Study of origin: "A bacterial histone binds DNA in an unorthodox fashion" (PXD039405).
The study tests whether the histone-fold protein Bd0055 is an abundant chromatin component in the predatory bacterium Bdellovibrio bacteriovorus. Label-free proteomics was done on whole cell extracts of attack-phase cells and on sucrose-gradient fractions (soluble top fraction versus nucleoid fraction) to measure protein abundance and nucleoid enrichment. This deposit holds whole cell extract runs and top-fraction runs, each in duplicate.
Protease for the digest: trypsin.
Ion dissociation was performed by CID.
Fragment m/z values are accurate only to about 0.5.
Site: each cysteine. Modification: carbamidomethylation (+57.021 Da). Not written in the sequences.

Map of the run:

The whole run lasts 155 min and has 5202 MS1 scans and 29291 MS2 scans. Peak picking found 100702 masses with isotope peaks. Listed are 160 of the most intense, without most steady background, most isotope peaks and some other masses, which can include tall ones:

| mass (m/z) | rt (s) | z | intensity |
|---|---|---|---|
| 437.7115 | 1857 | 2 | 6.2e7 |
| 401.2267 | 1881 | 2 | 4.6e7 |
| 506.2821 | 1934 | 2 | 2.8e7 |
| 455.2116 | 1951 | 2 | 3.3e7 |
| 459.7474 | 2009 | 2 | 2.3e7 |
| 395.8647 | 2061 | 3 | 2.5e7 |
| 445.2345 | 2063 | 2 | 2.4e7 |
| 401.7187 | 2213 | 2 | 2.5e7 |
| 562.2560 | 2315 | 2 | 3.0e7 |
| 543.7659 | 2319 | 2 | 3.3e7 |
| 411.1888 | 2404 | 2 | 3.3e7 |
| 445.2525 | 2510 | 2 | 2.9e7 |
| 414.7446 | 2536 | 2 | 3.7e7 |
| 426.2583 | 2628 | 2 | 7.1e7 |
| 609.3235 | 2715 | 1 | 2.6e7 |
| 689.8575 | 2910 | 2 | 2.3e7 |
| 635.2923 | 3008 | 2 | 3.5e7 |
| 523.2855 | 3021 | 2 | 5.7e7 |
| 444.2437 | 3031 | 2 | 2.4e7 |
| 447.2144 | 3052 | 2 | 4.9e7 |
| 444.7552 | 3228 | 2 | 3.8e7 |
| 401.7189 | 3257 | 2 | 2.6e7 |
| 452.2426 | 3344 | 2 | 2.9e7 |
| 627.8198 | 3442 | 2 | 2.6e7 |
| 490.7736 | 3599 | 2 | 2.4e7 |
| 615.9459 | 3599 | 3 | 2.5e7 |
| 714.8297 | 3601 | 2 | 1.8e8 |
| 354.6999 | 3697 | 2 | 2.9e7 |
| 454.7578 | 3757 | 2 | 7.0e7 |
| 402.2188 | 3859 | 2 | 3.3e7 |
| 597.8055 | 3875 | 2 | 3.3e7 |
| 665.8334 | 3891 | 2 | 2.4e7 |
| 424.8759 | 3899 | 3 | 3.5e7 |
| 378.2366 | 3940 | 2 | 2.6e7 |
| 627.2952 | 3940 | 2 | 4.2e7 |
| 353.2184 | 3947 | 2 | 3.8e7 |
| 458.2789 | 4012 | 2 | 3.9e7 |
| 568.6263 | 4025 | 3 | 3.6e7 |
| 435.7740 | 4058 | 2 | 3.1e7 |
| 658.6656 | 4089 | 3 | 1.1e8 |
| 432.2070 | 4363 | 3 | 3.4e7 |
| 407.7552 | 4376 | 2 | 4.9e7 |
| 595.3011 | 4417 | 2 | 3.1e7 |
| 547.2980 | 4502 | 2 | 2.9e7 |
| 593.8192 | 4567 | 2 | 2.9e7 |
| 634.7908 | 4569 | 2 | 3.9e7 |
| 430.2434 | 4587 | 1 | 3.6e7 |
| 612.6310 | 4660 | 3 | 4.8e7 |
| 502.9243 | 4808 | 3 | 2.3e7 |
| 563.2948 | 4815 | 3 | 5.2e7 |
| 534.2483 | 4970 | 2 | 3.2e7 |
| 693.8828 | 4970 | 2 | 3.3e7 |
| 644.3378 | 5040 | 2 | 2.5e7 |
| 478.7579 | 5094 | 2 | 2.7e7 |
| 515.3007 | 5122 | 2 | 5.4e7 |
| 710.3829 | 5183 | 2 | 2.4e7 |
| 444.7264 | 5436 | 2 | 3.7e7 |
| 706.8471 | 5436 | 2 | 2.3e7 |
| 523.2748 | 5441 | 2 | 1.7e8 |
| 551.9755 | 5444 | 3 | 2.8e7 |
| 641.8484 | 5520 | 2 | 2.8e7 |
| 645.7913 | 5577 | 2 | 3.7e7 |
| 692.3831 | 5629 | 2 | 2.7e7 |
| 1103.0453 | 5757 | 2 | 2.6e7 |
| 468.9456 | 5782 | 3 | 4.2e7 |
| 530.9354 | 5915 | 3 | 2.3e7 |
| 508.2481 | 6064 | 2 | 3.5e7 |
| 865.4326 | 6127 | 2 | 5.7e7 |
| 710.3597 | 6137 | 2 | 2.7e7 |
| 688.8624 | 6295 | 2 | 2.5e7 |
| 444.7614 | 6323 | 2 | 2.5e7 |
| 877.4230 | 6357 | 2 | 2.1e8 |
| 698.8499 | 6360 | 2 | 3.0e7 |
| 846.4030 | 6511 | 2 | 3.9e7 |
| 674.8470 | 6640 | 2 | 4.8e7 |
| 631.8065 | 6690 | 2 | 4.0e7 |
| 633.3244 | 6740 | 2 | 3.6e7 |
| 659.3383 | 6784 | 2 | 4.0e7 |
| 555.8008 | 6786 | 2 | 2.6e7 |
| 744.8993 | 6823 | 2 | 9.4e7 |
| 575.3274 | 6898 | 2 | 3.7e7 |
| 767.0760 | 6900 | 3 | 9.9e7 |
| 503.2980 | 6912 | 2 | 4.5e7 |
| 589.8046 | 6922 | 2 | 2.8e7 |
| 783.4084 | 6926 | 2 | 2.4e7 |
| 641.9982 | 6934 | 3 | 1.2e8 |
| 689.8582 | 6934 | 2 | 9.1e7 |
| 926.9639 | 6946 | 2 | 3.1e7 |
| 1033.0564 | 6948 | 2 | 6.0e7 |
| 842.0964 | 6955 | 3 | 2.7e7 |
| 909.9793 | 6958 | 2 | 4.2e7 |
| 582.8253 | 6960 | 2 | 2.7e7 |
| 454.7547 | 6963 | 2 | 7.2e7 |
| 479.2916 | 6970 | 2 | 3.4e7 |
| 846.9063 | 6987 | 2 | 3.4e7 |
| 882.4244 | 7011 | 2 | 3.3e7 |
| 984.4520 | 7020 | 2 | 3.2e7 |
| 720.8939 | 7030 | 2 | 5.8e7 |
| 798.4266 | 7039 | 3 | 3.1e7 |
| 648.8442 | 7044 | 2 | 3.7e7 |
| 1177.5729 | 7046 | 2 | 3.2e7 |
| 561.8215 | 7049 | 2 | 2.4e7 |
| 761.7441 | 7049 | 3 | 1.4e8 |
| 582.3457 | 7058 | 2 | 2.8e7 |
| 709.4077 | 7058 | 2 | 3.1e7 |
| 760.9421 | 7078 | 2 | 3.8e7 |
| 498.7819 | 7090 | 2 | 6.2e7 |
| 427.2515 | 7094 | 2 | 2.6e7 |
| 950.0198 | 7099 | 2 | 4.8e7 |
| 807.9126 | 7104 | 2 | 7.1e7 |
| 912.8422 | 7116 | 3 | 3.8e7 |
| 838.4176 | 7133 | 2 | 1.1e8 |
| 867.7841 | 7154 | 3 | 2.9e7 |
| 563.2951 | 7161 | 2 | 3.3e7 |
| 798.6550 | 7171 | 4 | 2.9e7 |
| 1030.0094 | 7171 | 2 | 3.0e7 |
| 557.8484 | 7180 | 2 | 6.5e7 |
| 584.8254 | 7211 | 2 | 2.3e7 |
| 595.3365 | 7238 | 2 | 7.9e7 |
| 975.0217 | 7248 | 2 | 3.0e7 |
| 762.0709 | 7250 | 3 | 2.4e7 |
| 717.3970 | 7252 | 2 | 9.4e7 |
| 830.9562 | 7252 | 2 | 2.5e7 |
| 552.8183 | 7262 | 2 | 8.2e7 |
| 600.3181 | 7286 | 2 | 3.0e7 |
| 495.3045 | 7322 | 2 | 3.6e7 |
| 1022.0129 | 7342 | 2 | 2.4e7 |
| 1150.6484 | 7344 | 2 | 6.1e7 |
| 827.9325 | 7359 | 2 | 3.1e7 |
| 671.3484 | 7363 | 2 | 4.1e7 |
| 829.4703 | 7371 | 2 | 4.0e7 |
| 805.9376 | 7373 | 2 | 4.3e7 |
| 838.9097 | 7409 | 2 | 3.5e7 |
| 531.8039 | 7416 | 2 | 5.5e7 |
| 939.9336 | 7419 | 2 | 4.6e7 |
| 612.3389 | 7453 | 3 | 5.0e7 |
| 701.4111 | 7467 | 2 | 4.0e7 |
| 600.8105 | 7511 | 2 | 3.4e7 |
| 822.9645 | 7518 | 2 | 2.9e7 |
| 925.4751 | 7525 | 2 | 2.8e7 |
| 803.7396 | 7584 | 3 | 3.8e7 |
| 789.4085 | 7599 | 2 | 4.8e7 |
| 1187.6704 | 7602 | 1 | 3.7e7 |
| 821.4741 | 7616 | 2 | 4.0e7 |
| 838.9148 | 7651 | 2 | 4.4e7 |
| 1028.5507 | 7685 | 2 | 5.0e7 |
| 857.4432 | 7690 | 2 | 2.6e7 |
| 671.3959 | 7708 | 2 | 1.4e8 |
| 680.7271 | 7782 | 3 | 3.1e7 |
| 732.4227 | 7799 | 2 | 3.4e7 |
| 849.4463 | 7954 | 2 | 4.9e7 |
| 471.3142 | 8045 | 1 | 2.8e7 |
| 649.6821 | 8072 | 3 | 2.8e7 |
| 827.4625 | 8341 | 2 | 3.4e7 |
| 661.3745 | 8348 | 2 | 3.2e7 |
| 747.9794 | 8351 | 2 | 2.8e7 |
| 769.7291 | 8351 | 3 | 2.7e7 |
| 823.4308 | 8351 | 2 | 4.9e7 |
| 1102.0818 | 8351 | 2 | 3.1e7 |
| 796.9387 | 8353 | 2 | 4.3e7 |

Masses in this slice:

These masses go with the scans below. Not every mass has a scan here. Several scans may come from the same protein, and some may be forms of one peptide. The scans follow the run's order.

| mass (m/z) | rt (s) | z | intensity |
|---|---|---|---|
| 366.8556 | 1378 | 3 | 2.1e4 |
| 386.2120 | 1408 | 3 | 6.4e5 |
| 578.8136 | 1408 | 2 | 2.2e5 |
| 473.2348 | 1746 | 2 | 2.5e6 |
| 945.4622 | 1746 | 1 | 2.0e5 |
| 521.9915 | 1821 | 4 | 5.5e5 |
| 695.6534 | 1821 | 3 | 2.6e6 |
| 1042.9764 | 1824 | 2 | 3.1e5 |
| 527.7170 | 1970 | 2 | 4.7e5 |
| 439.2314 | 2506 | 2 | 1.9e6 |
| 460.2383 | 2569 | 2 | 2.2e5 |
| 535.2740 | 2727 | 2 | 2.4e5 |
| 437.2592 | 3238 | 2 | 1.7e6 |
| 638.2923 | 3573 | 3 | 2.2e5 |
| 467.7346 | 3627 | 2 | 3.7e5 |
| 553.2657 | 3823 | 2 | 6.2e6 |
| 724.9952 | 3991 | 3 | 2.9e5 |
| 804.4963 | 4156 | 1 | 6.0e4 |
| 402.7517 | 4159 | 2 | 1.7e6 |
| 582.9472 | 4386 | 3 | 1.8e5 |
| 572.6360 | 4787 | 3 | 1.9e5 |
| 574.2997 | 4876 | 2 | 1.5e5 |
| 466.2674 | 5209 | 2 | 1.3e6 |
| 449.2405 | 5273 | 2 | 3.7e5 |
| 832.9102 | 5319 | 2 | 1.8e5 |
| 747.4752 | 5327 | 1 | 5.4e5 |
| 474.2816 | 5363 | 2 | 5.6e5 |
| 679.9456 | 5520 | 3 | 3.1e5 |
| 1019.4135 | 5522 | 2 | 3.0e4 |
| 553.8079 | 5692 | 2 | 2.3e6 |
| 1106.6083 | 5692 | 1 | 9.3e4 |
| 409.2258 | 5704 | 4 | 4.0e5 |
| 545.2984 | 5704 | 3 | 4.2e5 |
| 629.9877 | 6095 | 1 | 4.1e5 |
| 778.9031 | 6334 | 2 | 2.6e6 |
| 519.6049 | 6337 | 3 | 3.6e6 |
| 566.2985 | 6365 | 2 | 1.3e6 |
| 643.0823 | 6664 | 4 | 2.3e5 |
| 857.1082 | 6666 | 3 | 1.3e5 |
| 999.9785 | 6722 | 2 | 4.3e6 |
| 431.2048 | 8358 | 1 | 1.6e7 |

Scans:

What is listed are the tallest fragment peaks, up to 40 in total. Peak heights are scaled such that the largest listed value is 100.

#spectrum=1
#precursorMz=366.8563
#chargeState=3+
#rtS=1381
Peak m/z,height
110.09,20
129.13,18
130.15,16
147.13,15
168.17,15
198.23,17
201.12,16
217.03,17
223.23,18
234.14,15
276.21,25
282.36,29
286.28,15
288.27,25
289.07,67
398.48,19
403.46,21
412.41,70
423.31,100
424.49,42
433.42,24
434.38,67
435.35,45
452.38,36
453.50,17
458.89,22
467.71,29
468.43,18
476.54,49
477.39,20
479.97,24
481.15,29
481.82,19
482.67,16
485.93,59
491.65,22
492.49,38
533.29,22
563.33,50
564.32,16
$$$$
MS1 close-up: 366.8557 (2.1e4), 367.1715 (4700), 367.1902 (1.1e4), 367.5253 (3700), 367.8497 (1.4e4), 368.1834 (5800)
Proposed peptide: REHLSAEEK - moderate
From: Transcriptional regulator, TetR family (Bd2071, Q6MLE1), if the peptide is right
Matched peaks: immonium H = 110.09, a1 or y1-H2O = 129.13, y1 = 147.13, y2 = 276.21, y5 2+ = 282.36, b2 = 286.28, b7 2+ = 412.41, b3 = 423.31, y4 or b8 2+ = 476.54, y5 = 563.33, y5 13C = 564.32

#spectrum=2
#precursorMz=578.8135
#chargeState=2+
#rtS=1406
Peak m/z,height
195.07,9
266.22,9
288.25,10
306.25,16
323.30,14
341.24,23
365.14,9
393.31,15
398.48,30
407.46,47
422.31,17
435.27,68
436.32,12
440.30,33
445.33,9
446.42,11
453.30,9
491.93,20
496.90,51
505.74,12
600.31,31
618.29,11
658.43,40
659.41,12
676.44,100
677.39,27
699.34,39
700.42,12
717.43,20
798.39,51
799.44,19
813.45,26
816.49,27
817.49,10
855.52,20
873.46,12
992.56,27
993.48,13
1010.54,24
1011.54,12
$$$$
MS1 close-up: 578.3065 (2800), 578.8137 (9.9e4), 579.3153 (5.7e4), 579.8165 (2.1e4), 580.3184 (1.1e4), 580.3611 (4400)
Proposed peptide: ETLHHVVGHK - very high
From: Sugar fermentation stimulation protein homolog (sfsA, P61662)
Matched peaks: y2-H2O = 266.22, y3-H2O = 323.30, y3 = 341.24, y7 2+ = 407.46, y4-H2O = 422.31, y4 = 440.30, a4 = 453.30, b5-H2O = 600.31, b5 = 618.29, y6 = 676.44, y6 13C = 677.39, b6-H2O = 699.34, b6-H2O 13C = 700.42, b6 = 717.43, b7-H2O = 798.39, b7-H2O 13C = 799.44, y7 = 813.45, b7 = 816.49, b7 13C = 817.49, b8-H2O = 855.52, b8 = 873.46, b9-H2O = 992.56, b9-H2O 13C = 993.48, b9 = 1010.54, b9 13C = 1011.54

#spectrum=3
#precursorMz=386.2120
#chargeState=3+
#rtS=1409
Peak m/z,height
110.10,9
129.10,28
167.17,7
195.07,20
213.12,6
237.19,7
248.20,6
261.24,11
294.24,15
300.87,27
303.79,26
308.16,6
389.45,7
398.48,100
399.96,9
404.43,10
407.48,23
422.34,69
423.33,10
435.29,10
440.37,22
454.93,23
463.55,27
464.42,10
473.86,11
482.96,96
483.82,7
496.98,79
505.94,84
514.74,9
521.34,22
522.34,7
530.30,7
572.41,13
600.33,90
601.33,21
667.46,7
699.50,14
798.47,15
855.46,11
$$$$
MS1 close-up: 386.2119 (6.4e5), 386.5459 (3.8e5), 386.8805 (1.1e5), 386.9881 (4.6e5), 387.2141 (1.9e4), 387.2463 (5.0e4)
Proposed peptide: ETLHHVVGHK - very high
From: Sugar fermentation stimulation protein homolog (sfsA, P61662)
Matched peaks: immonium H = 110.10, y1-H2O = 129.10, b2-H2O = 213.12, b5-H2O 2+ = 300.87, b7-H2O 2+ = 399.96, y7 2+ = 407.48, y4-H2O = 422.34, y4-H2O 13C = 423.33, y4 = 440.37, b9-H2O 2+ = 496.98, b9 2+ = 505.94, y9 2+ = 514.74, b5-H2O = 600.33, b5-H2O 13C = 601.33, b7-H2O = 798.47, b8-H2O = 855.46

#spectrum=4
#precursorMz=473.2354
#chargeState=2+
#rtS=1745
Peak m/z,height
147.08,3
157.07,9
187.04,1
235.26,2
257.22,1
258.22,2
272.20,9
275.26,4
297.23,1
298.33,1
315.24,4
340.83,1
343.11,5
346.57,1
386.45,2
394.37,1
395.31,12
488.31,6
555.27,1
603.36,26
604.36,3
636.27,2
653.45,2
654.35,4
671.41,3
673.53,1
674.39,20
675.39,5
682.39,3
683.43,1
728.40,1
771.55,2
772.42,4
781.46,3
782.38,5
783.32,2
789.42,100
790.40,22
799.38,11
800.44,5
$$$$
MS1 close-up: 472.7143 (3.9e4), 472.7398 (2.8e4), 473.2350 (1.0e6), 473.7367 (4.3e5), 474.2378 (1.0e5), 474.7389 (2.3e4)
Proposed peptide: GVDADNVQK - very high
From: Chalcone isomerase domain-containing protein (Bd1761, Q6MM80)
Matched peaks: y1 = 147.08, b2 = 157.07, y2-NH3 = 258.22, b3 = 272.20, y2 = 275.26, a4 = 315.24, b4 = 343.11, y7 2+ = 395.31, y4 = 488.31, y5 = 603.36, y5 13C = 604.36, b7-NH3 = 654.35, b7 = 671.41, y6 = 674.39, y6 13C = 675.39, y7-NH3 = 772.42, b8-H2O = 781.46, b8-NH3 = 782.38, b8-NH3 13C = 783.32, y7 = 789.42, y7 13C = 790.40, b8 = 799.38, b8 13C = 800.44

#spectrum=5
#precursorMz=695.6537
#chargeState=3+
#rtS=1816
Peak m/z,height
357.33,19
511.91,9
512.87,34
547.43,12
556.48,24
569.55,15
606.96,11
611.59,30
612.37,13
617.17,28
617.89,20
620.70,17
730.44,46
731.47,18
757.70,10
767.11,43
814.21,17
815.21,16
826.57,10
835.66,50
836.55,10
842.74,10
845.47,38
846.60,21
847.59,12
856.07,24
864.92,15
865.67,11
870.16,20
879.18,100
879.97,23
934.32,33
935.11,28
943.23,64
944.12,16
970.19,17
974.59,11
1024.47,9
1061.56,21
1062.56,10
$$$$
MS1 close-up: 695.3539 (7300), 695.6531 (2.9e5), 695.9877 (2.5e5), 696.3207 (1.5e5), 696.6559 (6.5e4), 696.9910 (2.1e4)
Proposed peptide: AEQSHREGESEDTGNTPIK - very high
From: Uncharacterized protein (Bd2915, Q6MJ68)
Matched peaks: y3 = 357.33, y14 3+ = 511.91, b9 2+ = 512.87, b10-H2O 2+ = 547.43, b10 2+ = 556.48, b11 2+ = 620.70, y7 = 730.44, y7 13C = 731.47, y14 2+ = 767.11, y15-H2O 2+ = 826.57, y15 2+ = 835.66, y8 = 845.47, y8 13C = 846.60, b16-H2O 2+ = 856.07, b16 2+ = 864.92, y16 2+ = 879.18, y17 2+ = 943.23, b18 2+ = 970.19, y9 = 974.59, b9 = 1024.47, y10 = 1061.56, y10 13C = 1062.56

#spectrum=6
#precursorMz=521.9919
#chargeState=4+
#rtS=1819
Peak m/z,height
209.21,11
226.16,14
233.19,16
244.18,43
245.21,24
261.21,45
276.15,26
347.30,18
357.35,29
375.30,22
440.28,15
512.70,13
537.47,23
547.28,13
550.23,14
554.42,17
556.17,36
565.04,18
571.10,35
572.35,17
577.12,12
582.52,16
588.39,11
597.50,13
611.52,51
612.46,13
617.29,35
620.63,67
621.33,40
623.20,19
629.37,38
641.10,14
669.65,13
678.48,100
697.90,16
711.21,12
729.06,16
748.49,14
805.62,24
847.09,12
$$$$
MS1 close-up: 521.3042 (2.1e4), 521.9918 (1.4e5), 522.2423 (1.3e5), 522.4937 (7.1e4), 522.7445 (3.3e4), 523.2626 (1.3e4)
Same neutral mass as scan 5, at another charge and at about the same time. Shared peaks include that scan's b9 2+, b10 2+, b11 2+ and y3.
Proposed peptide: AEQSHREGESEDTGNTPIK - high
From: Uncharacterized protein (Bd2915, Q6MJ68)
Matched peaks: y3 = 357.35, y4-H2O = 440.28, b9 2+ = 512.70, b10-H2O 2+ = 547.28, y5-H2O = 554.42, b10 2+ = 556.17, b16 3+ = 577.12, b11 2+ = 620.63, y6 = 629.37, b12 2+ = 678.48, b13 2+ = 729.06, b14-H2O 2+ = 748.49

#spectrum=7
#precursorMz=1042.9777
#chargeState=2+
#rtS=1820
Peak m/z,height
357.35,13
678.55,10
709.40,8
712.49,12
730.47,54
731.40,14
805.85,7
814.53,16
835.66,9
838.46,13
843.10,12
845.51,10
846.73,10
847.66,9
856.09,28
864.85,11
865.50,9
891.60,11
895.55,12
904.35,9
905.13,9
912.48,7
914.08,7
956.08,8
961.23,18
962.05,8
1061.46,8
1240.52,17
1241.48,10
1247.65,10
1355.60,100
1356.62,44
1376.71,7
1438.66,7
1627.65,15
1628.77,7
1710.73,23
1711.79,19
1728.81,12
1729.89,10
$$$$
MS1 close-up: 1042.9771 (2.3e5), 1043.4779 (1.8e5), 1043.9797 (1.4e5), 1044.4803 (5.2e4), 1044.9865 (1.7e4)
The same neutral mass as scan 5, at another charge and at about the same time. Recurring here: that scan's b16 2+, y3, y7, y8, y10 and y15 2+.
Proposed peptide: AEQSHREGESEDTGNTPIK - very high
From: Uncharacterized protein (Bd2915, Q6MJ68)
Matched peaks: y3 = 357.35, b12 2+ = 678.55, b6 = 709.40, y7-H2O = 712.49, y7 = 730.47, y7 13C = 731.40, b15 2+ = 814.53, y15 2+ = 835.66, b7 = 838.46, y8 = 845.51, b16 2+ = 864.85, b8 = 895.55, y10 = 1061.46, b11 = 1240.52, b11 13C = 1241.48, y12 = 1247.65, b12 = 1355.60, b12 13C = 1356.62, y13 = 1376.71, b13-H2O = 1438.66, b15 = 1627.65, b15 13C = 1628.77, b16-H2O = 1710.73, b16-H2O 13C = 1711.79, b16 = 1728.81, b16 13C = 1729.89

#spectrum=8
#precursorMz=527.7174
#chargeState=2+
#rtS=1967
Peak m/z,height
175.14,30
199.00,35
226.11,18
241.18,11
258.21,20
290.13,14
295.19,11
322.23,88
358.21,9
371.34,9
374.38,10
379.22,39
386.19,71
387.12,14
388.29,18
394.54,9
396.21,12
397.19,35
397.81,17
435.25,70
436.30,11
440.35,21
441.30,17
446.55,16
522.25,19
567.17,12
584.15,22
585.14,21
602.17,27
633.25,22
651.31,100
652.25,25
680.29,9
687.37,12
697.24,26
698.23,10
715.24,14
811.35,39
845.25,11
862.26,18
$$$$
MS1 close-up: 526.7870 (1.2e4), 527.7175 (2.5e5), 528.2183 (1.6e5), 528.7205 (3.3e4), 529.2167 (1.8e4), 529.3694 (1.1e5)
Proposed peptide: ENCESLM[Oxidation]R - very high
From: Succinylglutamic semialdehyde dehydrogenase (astD, Q6MRF6)
Matched peaks: y1 = 175.14, b2-H2O = 226.11, y2 = 322.23, b3-H2O = 386.19, y6-H2O 2+ = 397.19, y3 = 435.25, y3 13C = 436.30, y4 = 522.25, b5-H2O = 602.17, y5 = 651.31, y5 13C = 652.25, b6-H2O = 715.24, y6 = 811.35, b7-H2O = 862.26

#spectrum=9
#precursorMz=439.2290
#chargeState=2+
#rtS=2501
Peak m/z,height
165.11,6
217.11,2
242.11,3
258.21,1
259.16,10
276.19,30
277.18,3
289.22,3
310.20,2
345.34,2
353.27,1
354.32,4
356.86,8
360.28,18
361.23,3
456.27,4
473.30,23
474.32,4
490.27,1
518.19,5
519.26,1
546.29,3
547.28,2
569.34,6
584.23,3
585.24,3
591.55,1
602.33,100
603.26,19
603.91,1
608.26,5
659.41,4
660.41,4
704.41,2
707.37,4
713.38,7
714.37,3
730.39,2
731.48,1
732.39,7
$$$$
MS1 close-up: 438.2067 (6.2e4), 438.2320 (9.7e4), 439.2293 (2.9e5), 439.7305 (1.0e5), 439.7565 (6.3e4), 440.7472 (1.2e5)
Proposed peptide: FQEIANR - very high
From: Succinylglutamic semialdehyde dehydrogenase (astD, Q6MRF6)
Matched peaks: b2-NH3 = 259.16, b2 = 276.19, y2 = 289.22, y6-H2O 2+ = 356.86, y3 = 360.28, y3 13C = 361.23, y4-NH3 = 456.27, y4 = 473.30, y4 13C = 474.32, b4 = 518.19, b4 13C = 519.26, y5 = 602.33, y5 13C = 603.26, y6-NH3 = 713.38, y6-NH3 13C = 714.37, y6 = 730.39, y6 13C = 731.48

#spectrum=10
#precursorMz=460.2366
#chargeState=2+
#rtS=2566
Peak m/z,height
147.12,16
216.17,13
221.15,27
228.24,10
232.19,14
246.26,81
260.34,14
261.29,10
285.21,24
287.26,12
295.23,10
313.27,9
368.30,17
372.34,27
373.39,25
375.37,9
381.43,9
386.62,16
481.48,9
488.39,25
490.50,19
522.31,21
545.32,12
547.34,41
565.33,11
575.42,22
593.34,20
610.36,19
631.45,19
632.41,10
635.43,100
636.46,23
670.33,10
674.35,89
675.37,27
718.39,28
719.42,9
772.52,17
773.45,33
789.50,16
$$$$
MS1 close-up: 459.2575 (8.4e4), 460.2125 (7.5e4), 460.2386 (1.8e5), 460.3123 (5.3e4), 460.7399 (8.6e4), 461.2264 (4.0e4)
Proposed peptide: M[Oxidation]HFIEVK - very high
From: Sugar fermentation stimulation protein homolog (sfsA, P61662)
Matched peaks: y1 = 147.12, y2-H2O = 228.24, y2 = 246.26, b2 = 285.21, y3 = 375.37, y4 = 488.39, b4 = 545.32, y5 = 635.43, y5 13C = 636.46, b5 = 674.35, b5 13C = 675.37, y6 = 772.52, b6 = 773.45

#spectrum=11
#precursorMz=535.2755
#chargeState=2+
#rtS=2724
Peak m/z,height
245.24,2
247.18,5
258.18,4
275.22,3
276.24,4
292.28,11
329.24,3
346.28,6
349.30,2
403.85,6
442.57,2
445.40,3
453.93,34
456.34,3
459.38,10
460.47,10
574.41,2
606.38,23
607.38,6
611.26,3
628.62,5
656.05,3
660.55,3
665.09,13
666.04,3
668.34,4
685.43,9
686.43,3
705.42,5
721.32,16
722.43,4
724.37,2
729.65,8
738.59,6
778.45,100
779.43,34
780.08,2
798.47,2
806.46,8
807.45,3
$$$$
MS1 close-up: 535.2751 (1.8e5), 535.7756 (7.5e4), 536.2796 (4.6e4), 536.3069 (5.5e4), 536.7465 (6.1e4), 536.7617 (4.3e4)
Proposed peptide: YKGDFINGR - very high
From: Succinylglutamic semialdehyde dehydrogenase (astD, Q6MRF6)
Matched peaks: b2-NH3 = 275.22, b2 = 292.28, y3-NH3 = 329.24, y3 = 346.28, b3 = 349.30, y8 2+ = 453.93, y4 = 459.38, y5 = 606.38, y5 13C = 607.38, b5 = 611.26, y6 = 721.32, y6 13C = 722.43, b6 = 724.37, y7 = 778.45, y7 13C = 779.43

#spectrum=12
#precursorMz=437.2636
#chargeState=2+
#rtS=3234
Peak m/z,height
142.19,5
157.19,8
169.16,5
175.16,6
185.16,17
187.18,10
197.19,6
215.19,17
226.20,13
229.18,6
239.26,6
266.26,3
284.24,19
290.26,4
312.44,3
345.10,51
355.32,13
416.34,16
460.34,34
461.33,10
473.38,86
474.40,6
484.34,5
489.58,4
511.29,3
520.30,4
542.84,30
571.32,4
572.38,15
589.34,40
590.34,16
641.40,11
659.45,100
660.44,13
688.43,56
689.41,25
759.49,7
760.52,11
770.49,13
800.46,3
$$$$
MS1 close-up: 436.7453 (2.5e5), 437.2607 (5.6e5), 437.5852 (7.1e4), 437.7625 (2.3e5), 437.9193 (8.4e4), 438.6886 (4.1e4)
Proposed peptide: LTSVGAGLR - high
From: Chalcone isomerase domain-containing protein (Bd1761, Q6MM80)
Matched peaks: y1-H2O = 157.19, y1 = 175.16, a2 = 187.18, b2-H2O = 197.19, b2 = 215.19, b3-H2O = 284.24, y3 = 345.10, y4 = 416.34, y5 = 473.38, y5 13C = 474.40, b6-H2O = 511.29, y6 = 572.38, y7-H2O = 641.40, y7 = 659.45, y7 13C = 660.44, y8 = 760.52

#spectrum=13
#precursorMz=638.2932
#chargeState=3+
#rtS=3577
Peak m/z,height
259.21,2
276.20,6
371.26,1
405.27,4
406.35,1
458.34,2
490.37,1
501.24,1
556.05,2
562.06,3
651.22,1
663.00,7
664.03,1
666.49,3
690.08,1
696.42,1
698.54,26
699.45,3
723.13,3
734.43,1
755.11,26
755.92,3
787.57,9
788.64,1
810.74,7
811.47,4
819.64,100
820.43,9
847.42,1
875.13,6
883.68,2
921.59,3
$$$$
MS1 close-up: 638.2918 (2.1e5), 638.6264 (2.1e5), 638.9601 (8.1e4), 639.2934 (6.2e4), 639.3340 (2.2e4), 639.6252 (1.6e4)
Proposed peptide: FQEIANRENCESLM[Oxidation]R - very high
From: Succinylglutamic semialdehyde dehydrogenase (astD, Q6MRF6)
Matched peaks: b2 = 276.20, b3 = 405.27, b3 13C = 406.35, y10 2+ = 663.00, y11 2+ = 698.54, y12 2+ = 755.11, b13-H2O 2+ = 787.57, y6 = 811.47, y13 2+ = 819.64, y14 2+ = 883.68

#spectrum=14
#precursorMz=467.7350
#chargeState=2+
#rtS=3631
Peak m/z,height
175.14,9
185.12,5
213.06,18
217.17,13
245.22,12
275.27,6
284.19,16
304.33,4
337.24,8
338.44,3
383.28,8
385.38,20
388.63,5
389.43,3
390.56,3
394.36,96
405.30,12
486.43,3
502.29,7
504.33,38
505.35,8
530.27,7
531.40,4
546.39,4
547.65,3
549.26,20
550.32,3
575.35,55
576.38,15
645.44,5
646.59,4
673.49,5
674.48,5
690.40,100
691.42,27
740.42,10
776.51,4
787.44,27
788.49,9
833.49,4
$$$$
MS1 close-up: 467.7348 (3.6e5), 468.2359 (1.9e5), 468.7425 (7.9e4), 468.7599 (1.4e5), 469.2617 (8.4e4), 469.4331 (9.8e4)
Proposed peptide: FPDAVTER - very high
From: Sugar fermentation stimulation protein homolog (sfsA, P61662)
Matched peaks: y1 = 175.14, a2 = 217.17, b2 = 245.22, y2 = 304.33, y7-H2O 2+ = 385.38, y7 2+ = 394.36, y3 = 405.30, y4-H2O = 486.43, a5 = 502.29, y4 = 504.33, y4 13C = 505.35, b5 = 530.27, y5 = 575.35, y5 13C = 576.38, y6 = 690.40, y6 13C = 691.42, y7 = 787.44, y7 13C = 788.49

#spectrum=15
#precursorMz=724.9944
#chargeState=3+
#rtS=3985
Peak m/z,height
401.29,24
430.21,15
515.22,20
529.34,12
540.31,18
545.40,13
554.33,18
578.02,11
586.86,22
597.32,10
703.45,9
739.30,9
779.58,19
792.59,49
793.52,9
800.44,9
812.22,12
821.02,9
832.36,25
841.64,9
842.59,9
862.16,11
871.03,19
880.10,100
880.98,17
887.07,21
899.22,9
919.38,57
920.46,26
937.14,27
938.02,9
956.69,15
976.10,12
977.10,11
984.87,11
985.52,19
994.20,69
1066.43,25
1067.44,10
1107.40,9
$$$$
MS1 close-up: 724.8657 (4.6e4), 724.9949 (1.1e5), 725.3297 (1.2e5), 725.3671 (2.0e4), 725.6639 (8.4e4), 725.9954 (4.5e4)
Proposed peptide: SVNNPGQHCLFSESTNPER - very high
From: Sugar fermentation stimulation protein homolog (sfsA, P61662)
Matched peaks: y3 = 401.29, y4 = 515.22, b10-H2O 2+ = 545.40, b10 2+ = 554.33, y6 = 703.45, y12 2+ = 739.30, b14 2+ = 779.58, b15-H2O 2+ = 821.02, y7 = 832.36, y15-H2O 2+ = 871.03, y15 2+ = 880.10, b16 2+ = 887.07, y8 = 919.38, y8 13C = 920.46, y16 2+ = 937.14, y17 2+ = 994.20, y9 = 1066.43, y9 13C = 1067.44, b10 = 1107.40

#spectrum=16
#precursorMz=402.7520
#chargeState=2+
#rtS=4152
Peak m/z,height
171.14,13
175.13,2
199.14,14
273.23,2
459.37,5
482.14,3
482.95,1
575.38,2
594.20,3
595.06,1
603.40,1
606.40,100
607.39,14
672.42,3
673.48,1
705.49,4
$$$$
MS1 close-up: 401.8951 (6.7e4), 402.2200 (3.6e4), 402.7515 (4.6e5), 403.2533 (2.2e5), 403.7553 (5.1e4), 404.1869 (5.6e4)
Proposed peptide: VVFVNVK - very high
From: Chalcone isomerase domain-containing protein (Bd1761, Q6MM80)
Matched peaks: a2 = 171.14, b2 = 199.14, y4 = 459.37, y5 = 606.40, y5 13C = 607.39, y6 = 705.49

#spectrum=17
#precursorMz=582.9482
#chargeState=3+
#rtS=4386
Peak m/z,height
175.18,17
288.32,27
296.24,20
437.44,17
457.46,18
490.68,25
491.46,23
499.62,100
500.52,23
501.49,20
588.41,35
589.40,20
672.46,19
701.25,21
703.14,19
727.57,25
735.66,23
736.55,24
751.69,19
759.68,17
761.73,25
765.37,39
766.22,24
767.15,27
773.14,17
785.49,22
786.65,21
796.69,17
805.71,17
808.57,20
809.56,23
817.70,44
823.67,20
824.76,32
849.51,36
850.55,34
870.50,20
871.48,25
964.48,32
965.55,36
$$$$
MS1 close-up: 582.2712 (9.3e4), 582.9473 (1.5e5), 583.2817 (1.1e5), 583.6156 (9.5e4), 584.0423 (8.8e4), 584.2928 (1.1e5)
Proposed peptide: not identified

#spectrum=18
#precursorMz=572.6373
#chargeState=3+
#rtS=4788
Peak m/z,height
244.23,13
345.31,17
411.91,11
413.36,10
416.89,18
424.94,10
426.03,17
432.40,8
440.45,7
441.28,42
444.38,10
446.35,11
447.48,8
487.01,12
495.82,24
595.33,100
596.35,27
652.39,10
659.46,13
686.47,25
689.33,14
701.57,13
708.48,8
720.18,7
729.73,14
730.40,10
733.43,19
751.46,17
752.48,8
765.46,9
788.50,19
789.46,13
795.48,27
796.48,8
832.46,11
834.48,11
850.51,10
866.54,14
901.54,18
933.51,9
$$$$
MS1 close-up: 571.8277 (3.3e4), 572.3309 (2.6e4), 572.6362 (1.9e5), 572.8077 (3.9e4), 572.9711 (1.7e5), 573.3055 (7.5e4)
Proposed peptide: EQSHVAVVASLPSTYK - very high
From: Pyridoxamine 5'-phosphate oxidase putative domain-containing protein (Bd2670, Q6MJU8)
Matched peaks: b3 = 345.31, b8-H2O 2+ = 416.89, y8-H2O 2+ = 424.94, b8 2+ = 426.03, b10-H2O 2+ = 495.82, y5 = 595.33, y5 13C = 596.35, b6 = 652.39, y13 2+ = 686.47, y6 = 708.48, b7-H2O = 733.43, b7 = 751.46, b7 13C = 752.48, y7 = 795.48, y7 13C = 796.48, b8-H2O = 832.46, b8 = 850.51, y8 = 866.54

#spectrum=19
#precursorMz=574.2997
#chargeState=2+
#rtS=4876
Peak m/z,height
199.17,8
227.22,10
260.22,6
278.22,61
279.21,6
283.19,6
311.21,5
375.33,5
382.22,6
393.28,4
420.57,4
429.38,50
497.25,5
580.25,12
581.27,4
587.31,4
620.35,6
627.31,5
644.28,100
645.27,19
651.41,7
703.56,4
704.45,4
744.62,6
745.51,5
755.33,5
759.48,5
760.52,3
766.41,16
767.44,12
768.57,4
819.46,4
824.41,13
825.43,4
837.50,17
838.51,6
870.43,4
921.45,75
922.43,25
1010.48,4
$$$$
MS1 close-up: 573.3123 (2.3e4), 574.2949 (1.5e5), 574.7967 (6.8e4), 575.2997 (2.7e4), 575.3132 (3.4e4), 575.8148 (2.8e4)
Proposed peptide: ILPGM[Oxidation]NLDMK - high
From: Succinylglutamic semialdehyde dehydrogenase (astD, Q6MRF6)
Matched peaks: a2 = 199.17, b2 = 227.22, y2-H2O = 260.22, y2 = 278.22, y3 = 393.28, y5 = 620.35, b7 = 755.33, y7 = 824.41, y7 13C = 825.43, b8 = 870.43, y8 = 921.45, y8 13C = 922.43

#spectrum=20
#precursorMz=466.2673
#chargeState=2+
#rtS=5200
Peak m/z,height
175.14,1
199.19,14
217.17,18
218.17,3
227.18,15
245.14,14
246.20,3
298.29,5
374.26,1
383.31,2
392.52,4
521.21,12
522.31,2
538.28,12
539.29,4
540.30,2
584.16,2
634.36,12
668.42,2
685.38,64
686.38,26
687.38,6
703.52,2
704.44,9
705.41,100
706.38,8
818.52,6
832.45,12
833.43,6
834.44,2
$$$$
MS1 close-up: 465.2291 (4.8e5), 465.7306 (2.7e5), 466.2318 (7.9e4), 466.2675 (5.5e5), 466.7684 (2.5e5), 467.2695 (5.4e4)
Proposed peptide: ILALEMGGK - very high
From: Succinylglutamic semialdehyde dehydrogenase (astD, Q6MRF6)
Matched peaks: a2 = 199.19, b2 = 227.18, b3 = 298.29, a4 = 383.31, y5 = 521.21, y6 = 634.36, y7 = 705.41, y7 13C = 706.38, y8 = 818.52

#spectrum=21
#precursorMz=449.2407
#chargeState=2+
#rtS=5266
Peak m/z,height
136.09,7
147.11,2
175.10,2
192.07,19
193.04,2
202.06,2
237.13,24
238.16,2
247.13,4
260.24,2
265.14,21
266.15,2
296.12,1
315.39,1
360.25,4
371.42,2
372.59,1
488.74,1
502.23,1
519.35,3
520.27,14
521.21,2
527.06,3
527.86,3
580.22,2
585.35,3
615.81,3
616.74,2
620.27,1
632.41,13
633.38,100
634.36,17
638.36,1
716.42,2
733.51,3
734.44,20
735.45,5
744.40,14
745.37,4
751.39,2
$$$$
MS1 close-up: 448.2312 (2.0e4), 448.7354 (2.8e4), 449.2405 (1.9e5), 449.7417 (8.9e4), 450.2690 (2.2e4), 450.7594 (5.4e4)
Proposed peptide: YTLEMIK - very high
From: Sugar fermentation stimulation protein homolog (sfsA, P61662)
Matched peaks: y1 = 147.11, a2 = 237.13, b2-H2O = 247.13, y2 = 260.24, b2 = 265.14, b3-H2O = 360.25, y4 = 520.27, y4 13C = 521.21, b5-H2O = 620.27, y5 = 633.38, y5 13C = 634.36, b6-H2O = 733.51, y6 = 734.44, y6 13C = 735.45, b6 = 751.39

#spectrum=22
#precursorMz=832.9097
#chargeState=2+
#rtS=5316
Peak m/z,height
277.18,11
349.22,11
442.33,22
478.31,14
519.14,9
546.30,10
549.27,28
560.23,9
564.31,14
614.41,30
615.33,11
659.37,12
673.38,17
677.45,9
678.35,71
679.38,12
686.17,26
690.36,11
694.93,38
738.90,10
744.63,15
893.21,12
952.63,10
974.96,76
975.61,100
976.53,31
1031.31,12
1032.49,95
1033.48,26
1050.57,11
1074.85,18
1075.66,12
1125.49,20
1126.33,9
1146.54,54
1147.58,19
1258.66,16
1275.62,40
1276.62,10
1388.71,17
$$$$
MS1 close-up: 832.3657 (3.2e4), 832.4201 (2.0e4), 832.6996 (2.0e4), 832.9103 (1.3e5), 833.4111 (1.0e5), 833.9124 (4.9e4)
Proposed peptide: IYIENGPSIEAESSR - very high
From: Uncharacterized protein (Bd0454, Q6MQL1)
Matched peaks: b2 = 277.18, y3 = 349.22, y4 = 478.31, y5 = 549.27, b6-NH3 = 673.38, y6 = 678.35, y6 13C = 679.38, b6 = 690.36, y13 2+ = 694.93, y9 = 975.61, y9 13C = 976.53, y10 = 1032.49, y10 13C = 1033.48, y11 = 1146.54, y11 13C = 1147.58, y12-NH3 = 1258.66, y12 = 1275.62, y12 13C = 1276.62, y13 = 1388.71

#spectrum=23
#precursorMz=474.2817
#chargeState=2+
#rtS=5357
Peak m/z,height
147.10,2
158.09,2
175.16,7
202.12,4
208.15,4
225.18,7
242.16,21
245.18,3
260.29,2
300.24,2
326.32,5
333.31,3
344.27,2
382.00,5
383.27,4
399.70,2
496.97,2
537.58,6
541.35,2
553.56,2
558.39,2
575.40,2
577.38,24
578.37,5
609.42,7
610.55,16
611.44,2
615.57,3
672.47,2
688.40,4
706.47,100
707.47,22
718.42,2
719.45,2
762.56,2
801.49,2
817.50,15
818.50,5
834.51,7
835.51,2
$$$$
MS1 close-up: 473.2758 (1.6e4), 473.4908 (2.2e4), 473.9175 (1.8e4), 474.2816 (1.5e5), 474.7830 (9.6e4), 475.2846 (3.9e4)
Proposed peptide: LQEGIFLK - very high
From: Sugar fermentation stimulation protein homolog (sfsA, P61662)
Matched peaks: y1 = 147.10, b2-NH3 = 225.18, b2 = 242.16, y2 = 260.29, b5 = 541.35, y5 = 577.38, y5 13C = 578.37, y6 = 706.47, y6 13C = 707.47, b7 = 801.49, y7-NH3 = 817.50, y7-NH3 13C = 818.50, y7 = 834.51, y7 13C = 835.51

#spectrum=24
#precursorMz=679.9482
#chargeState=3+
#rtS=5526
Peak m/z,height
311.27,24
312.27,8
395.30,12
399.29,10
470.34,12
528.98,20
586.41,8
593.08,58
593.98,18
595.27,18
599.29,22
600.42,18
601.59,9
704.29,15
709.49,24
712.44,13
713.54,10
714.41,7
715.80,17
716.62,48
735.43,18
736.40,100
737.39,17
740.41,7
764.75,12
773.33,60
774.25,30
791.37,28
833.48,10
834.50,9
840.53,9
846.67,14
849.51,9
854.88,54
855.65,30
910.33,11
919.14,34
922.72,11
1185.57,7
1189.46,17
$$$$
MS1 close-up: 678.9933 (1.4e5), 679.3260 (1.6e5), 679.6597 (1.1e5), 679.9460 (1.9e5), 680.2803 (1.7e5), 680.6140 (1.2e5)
Proposed peptide: HDCGSFSPADDIDPEYGR - high
From: Sugar fermentation stimulation protein homolog (sfsA, P61662)
Matched peaks: y5 2+ = 311.27, y3 = 395.30, b4 = 470.34, b10-H2O 2+ = 528.98, b11-H2O 2+ = 586.41, b11 2+ = 595.27, b6 = 704.29, b13 2+ = 709.49, y6 = 736.40, y6 13C = 737.39, b7-H2O = 773.33, b7-H2O 13C = 774.25, b7 = 791.37, y7 = 849.51, b11 = 1189.46

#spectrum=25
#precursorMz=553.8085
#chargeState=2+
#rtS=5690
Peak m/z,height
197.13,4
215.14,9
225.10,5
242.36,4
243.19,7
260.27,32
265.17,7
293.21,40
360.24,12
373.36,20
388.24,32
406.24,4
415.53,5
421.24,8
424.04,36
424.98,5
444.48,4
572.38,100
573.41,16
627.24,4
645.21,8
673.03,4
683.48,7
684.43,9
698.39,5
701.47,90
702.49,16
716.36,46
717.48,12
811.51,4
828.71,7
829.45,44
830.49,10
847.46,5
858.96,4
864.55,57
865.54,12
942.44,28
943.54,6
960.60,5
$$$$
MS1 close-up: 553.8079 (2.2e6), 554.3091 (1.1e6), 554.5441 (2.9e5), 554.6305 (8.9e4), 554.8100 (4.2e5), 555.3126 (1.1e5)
Proposed peptide: ELYEQALLK - very high
From: Succinylglutamic semialdehyde dehydrogenase (astD, Q6MRF6)
Matched peaks: a2 = 215.14, b2-H2O = 225.10, y2-H2O = 242.36, y2 = 260.27, y3 = 373.36, b3-H2O = 388.24, b3 = 406.24, y4 = 444.48, y5 = 572.38, y5 13C = 573.41, b5-H2O = 645.21, y6-H2O = 683.48, y6-NH3 = 684.43, y6 = 701.47, y6 13C = 702.49, b6-H2O = 716.36, b6-H2O 13C = 717.48, b7-H2O = 829.45, b7-H2O 13C = 830.49, y7 = 864.55, y7 13C = 865.54, b8-H2O = 942.44

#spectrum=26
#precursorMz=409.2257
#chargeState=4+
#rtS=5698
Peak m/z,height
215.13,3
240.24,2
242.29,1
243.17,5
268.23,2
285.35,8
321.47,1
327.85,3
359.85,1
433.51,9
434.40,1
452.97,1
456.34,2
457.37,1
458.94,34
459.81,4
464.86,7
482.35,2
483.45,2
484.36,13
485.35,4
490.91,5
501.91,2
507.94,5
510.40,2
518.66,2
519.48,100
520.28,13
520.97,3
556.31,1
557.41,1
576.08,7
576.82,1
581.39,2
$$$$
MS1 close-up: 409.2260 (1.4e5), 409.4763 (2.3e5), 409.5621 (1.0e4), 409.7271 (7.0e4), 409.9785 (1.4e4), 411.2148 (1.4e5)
Proposed peptide: LEQLIGDFHVGHIR - very high
From: ABC-type nitrate transporter, ATPase component (nrtD, Q6MPL0)
Matched peaks: a2 = 215.13, b2 = 243.17, y7 2+ = 433.51, a4 = 456.34, b8 2+ = 458.94, b4 = 484.36, b4 13C = 485.35, y8 2+ = 490.91, y9 2+ = 519.48, y10 2+ = 576.08

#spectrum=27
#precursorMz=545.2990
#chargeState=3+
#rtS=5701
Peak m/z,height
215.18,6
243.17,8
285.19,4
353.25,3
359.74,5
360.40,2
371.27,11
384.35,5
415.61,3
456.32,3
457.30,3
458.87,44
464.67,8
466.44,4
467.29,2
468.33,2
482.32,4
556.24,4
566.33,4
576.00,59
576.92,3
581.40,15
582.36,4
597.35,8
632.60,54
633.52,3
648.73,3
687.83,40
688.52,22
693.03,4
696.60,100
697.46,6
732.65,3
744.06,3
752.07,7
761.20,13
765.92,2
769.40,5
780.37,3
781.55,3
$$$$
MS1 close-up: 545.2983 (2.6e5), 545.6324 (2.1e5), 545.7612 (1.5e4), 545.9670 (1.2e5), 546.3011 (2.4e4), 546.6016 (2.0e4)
Same neutral mass as scan 26, at another charge and at about the same time. Recurring here: that scan's b2, b8 2+ and y10 2+.
Proposed peptide: LEQLIGDFHVGHIR - very high
From: ABC-type nitrate transporter, ATPase component (nrtD, Q6MPL0)
Matched peaks: a2 = 215.18, b2 = 243.17, b3-H2O = 353.25, y6 2+ = 359.74, b3 = 371.27, a4 = 456.32, b8 2+ = 458.87, y12 3+ = 464.67, y4 = 482.32, y10 2+ = 576.00, y5 = 581.40, y5 13C = 582.36, b5 = 597.35, y11 2+ = 632.60, y12 2+ = 696.60, y13 2+ = 761.20, b7 = 769.40

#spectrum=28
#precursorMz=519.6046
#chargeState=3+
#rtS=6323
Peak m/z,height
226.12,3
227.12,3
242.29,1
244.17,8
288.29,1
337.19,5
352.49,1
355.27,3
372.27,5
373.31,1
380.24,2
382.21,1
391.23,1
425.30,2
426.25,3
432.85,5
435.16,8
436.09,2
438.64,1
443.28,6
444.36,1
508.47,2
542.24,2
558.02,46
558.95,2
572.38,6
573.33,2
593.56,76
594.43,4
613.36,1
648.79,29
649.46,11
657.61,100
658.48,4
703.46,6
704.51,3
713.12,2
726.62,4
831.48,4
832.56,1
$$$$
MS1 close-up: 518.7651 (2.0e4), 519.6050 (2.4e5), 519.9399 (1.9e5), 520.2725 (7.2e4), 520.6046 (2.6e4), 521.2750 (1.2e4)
Proposed peptide: DQQAVAIQMHFLR - very high
From: Chalcone isomerase domain-containing protein (Bd1761, Q6MM80)
Matched peaks: b2-H2O = 226.12, b2-NH3 = 227.12, b2 = 244.17, b3 = 372.27, b3 13C = 373.31, b4-NH3 = 426.25, b4 = 443.28, b4 13C = 444.36, y9 2+ = 558.02, y4 = 572.38, y4 13C = 573.33, y10 2+ = 593.56, b6 = 613.36, y11-NH3 2+ or y11-H2O 2+ = 648.79, y11 2+ = 657.61, y5 = 703.46, y5 13C = 704.51, y6 = 831.48, y6 13C = 832.56

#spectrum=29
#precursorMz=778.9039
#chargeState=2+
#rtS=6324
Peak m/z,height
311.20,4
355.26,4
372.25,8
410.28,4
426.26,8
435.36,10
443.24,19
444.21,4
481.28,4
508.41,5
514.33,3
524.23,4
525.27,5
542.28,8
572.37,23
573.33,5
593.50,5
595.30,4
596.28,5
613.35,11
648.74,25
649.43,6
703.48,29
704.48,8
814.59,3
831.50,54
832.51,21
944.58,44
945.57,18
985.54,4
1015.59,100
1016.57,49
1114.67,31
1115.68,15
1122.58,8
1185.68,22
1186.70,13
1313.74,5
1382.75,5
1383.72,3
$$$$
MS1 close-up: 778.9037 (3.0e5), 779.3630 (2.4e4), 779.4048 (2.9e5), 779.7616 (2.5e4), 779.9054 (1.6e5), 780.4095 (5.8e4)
Same neutral mass as scan 28, at another charge and at about the same time. The peaks in common include scan 28's b3, b4, b6, y4, y5, y6 and y10 2+.
Proposed peptide: DQQAVAIQMHFLR - very high
From: Chalcone isomerase domain-containing protein (Bd1761, Q6MM80)
Matched peaks: b3-NH3 = 355.26, b3 = 372.25, b4-NH3 = 426.26, y3 = 435.36, b4 = 443.24, b4 13C = 444.21, y8 2+ = 508.41, a5 = 514.33, b5-H2O = 524.23, b5-NH3 = 525.27, b5 = 542.28, y4 = 572.37, y4 13C = 573.33, y10 2+ = 593.50, b6-H2O = 595.30, b6-NH3 = 596.28, b6 = 613.35, y5 = 703.48, y5 13C = 704.48, y6-NH3 = 814.59, y6 = 831.50, y6 13C = 832.51, y7 = 944.58, y7 13C = 945.57, b9 = 985.54, y8 = 1015.59, y8 13C = 1016.57, y9 = 1114.67, y9 13C = 1115.68, b10 = 1122.58, y10 = 1185.68, y10 13C = 1186.70, y11 = 1313.74, b12 = 1382.75, b12 13C = 1383.72

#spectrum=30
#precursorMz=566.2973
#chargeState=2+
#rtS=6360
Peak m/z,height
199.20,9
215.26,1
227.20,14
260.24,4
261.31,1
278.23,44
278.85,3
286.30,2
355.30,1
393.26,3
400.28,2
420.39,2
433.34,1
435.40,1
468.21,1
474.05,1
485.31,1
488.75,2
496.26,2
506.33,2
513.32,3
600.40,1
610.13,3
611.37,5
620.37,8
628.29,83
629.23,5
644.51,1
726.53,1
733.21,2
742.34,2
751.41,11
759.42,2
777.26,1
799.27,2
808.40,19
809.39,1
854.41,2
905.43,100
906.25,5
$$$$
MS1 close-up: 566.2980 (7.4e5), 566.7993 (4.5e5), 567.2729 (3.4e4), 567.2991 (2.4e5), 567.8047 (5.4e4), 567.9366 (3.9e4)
Compared with scan 19, the neutral mass is about 16.00 Da lighter. Shared peaks include that scan's b2, y2, y3 and y5. Shifted by that mass: that scan's b8 to 854.41, y7 to 808.40, y8 to 905.43.
Proposed peptide: ILPGMNLDMK - very high
From: Succinylglutamic semialdehyde dehydrogenase (astD, Q6MRF6)
Matched peaks: a2 = 199.20, b2 = 227.20, y2-H2O = 260.24, y2 = 278.23, y3 = 393.26, y4 = 506.33, y5 = 620.37, y6 = 751.41, y7 = 808.40, y7 13C = 809.39, b8 = 854.41, y8 = 905.43, y8 13C = 906.25

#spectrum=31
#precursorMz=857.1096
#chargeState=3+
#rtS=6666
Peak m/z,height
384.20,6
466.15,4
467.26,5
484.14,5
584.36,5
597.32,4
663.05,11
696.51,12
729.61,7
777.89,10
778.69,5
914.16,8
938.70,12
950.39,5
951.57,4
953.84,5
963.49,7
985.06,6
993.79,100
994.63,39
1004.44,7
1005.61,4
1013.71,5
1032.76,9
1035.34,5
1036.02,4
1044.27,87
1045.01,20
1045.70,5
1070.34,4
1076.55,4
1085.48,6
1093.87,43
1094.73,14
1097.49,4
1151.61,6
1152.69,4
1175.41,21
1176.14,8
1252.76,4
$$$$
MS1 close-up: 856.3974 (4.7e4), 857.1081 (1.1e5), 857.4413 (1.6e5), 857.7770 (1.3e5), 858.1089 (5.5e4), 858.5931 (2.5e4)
Proposed peptide: GYYVTPSIHLVNKFDPNSVYQK - high
From: Succinylglutamic semialdehyde dehydrogenase (astD, Q6MRF6)
Matched peaks: b3 = 384.20, b5 = 584.36, y17 3+ = 663.05, y18 3+ = 696.51, y19 3+ = 729.61, y20-H2O 3+ = 777.89, y8 = 950.39, y17 2+ = 993.79, y18 2+ = 1044.27, y19 2+ = 1093.87, y9 = 1097.49, y20 2+ = 1175.41

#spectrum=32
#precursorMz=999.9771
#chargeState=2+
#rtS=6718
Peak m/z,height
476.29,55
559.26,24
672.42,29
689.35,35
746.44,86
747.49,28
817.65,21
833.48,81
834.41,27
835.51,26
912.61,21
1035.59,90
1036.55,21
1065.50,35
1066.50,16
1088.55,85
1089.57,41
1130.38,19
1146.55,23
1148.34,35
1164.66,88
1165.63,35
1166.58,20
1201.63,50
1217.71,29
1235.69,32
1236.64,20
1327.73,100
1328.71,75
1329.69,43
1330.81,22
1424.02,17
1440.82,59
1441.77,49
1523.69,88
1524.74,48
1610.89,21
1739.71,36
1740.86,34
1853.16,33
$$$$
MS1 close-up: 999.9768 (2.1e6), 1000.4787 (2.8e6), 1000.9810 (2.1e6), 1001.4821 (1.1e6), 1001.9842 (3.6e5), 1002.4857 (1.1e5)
Proposed peptide: DGSEAVLYETTSGNVSEIK - very high
From: Chalcone isomerase domain-containing protein (Bd1761, Q6MM80)
Matched peaks: y4 = 476.29, b6 = 559.26, b7 = 672.42, y6 = 689.35, y7 = 746.44, y7 13C = 747.49, b8-H2O = 817.65, y8 = 833.48, y8 13C = 834.41, y10 = 1035.59, y10 13C = 1036.55, b10 = 1065.50, b10 13C = 1066.50, y11-H2O = 1146.55, y11 = 1164.66, y11 13C = 1165.63, y12 = 1327.73, y12 13C = 1328.71, y13 = 1440.82, y13 13C = 1441.77, b15 = 1523.69, b15 13C = 1524.74, y15 = 1610.89, y16 or b17 = 1739.71

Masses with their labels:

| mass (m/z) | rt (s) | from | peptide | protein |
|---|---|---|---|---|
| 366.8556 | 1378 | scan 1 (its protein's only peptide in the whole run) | REHLSAEEK (uncertain) | Transcriptional regulator, TetR family (Q6MLE1), if the peptide is right (rests on one peptide) |
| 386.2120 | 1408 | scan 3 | ETLHHVVGHK | sfsA |
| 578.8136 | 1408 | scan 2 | ETLHHVVGHK | sfsA |
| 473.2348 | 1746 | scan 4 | GVDADNVQK | Chalcone isomerase domain-containing protein (Q6MM80) |
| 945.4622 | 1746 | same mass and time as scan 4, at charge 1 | GVDADNVQK | Chalcone isomerase domain-containing protein (Q6MM80) |
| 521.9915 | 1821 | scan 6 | AEQSHREGESEDTGNTPIK | Uncharacterized protein (Q6MJ68) |
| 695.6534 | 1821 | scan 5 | AEQSHREGESEDTGNTPIK | Uncharacterized protein (Q6MJ68) |
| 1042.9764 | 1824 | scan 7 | AEQSHREGESEDTGNTPIK | Uncharacterized protein (Q6MJ68) |
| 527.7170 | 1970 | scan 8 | ENCESLM[Oxidation]R | astD |
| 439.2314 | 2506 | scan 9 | FQEIANR | astD |
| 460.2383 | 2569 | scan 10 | M[Oxidation]HFIEVK | sfsA |
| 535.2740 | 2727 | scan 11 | YKGDFINGR | astD |
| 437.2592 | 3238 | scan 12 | LTSVGAGLR | Chalcone isomerase domain-containing protein (Q6MM80) |
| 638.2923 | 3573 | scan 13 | FQEIANRENCESLM[Oxidation]R | astD |
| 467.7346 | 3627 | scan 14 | FPDAVTER | sfsA |
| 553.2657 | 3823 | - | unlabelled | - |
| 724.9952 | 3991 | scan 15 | SVNNPGQHCLFSESTNPER | sfsA |
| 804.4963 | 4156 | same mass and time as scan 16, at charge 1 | VVFVNVK | Chalcone isomerase domain-containing protein (Q6MM80) |
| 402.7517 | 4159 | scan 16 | VVFVNVK | Chalcone isomerase domain-containing protein (Q6MM80) |
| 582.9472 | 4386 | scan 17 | unlabelled | - |
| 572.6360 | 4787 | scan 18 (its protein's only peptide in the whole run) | EQSHVAVVASLPSTYK | Pyridoxamine 5'-phosphate oxidase putative domain-containing protein (Q6MJU8) (rests on one peptide) |
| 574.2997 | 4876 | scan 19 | ILPGM[Oxidation]NLDMK | astD |
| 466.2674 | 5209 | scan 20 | ILALEMGGK | astD |
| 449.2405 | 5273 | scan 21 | YTLEMIK | sfsA |
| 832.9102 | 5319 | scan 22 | IYIENGPSIEAESSR | Uncharacterized protein (Q6MQL1) |
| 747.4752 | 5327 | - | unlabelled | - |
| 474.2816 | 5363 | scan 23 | LQEGIFLK | sfsA |
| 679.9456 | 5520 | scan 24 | HDCGSFSPADDIDPEYGR | sfsA |
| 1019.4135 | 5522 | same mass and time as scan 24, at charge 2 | HDCGSFSPADDIDPEYGR | sfsA |
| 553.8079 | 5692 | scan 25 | ELYEQALLK | astD |
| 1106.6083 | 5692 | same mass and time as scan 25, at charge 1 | ELYEQALLK | astD |
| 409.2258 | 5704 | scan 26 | LEQLIGDFHVGHIR | nrtD |
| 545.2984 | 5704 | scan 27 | LEQLIGDFHVGHIR | nrtD |
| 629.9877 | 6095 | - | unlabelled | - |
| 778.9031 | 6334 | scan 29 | DQQAVAIQMHFLR | Chalcone isomerase domain-containing protein (Q6MM80) |
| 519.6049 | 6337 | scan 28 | DQQAVAIQMHFLR | Chalcone isomerase domain-containing protein (Q6MM80) |
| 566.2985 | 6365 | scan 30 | ILPGMNLDMK | astD |
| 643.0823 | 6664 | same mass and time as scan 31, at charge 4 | GYYVTPSIHLVNKFDPNSVYQK | astD |
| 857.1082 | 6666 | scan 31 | GYYVTPSIHLVNKFDPNSVYQK | astD |
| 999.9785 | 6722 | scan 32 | DGSEAVLYETTSGNVSEIK | Chalcone isomerase domain-containing protein (Q6MM80) |
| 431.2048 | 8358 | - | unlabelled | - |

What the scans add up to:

- Scans 2, 3, 10, 14, 15, 21, 23 and 24: 7 peptides of Sugar fermentation stimulation protein homolog (sfsA, P61662). These scans cover residues 7-14, 42-60, 64-70, 90-99, 139-145, 157-164 and 191-208 of its 243 residues.
- Scans 4, 12, 16, 28, 29 and 32: 5 peptides of Chalcone isomerase domain-containing protein (Bd1761, Q6MM80). These scans cover residues 70-78, 82-88, 115-136 and 182-200 of its 232 residues.
- Scans 8, 9, 11, 13, 19, 20, 25, 30 and 31: 8 peptides of Succinylglutamic semialdehyde dehydrogenase (astD, Q6MRF6). These scans cover residues 10-18, 253-261, 344-358, 368-389, 429-437 and 496-505 of its 505 residues.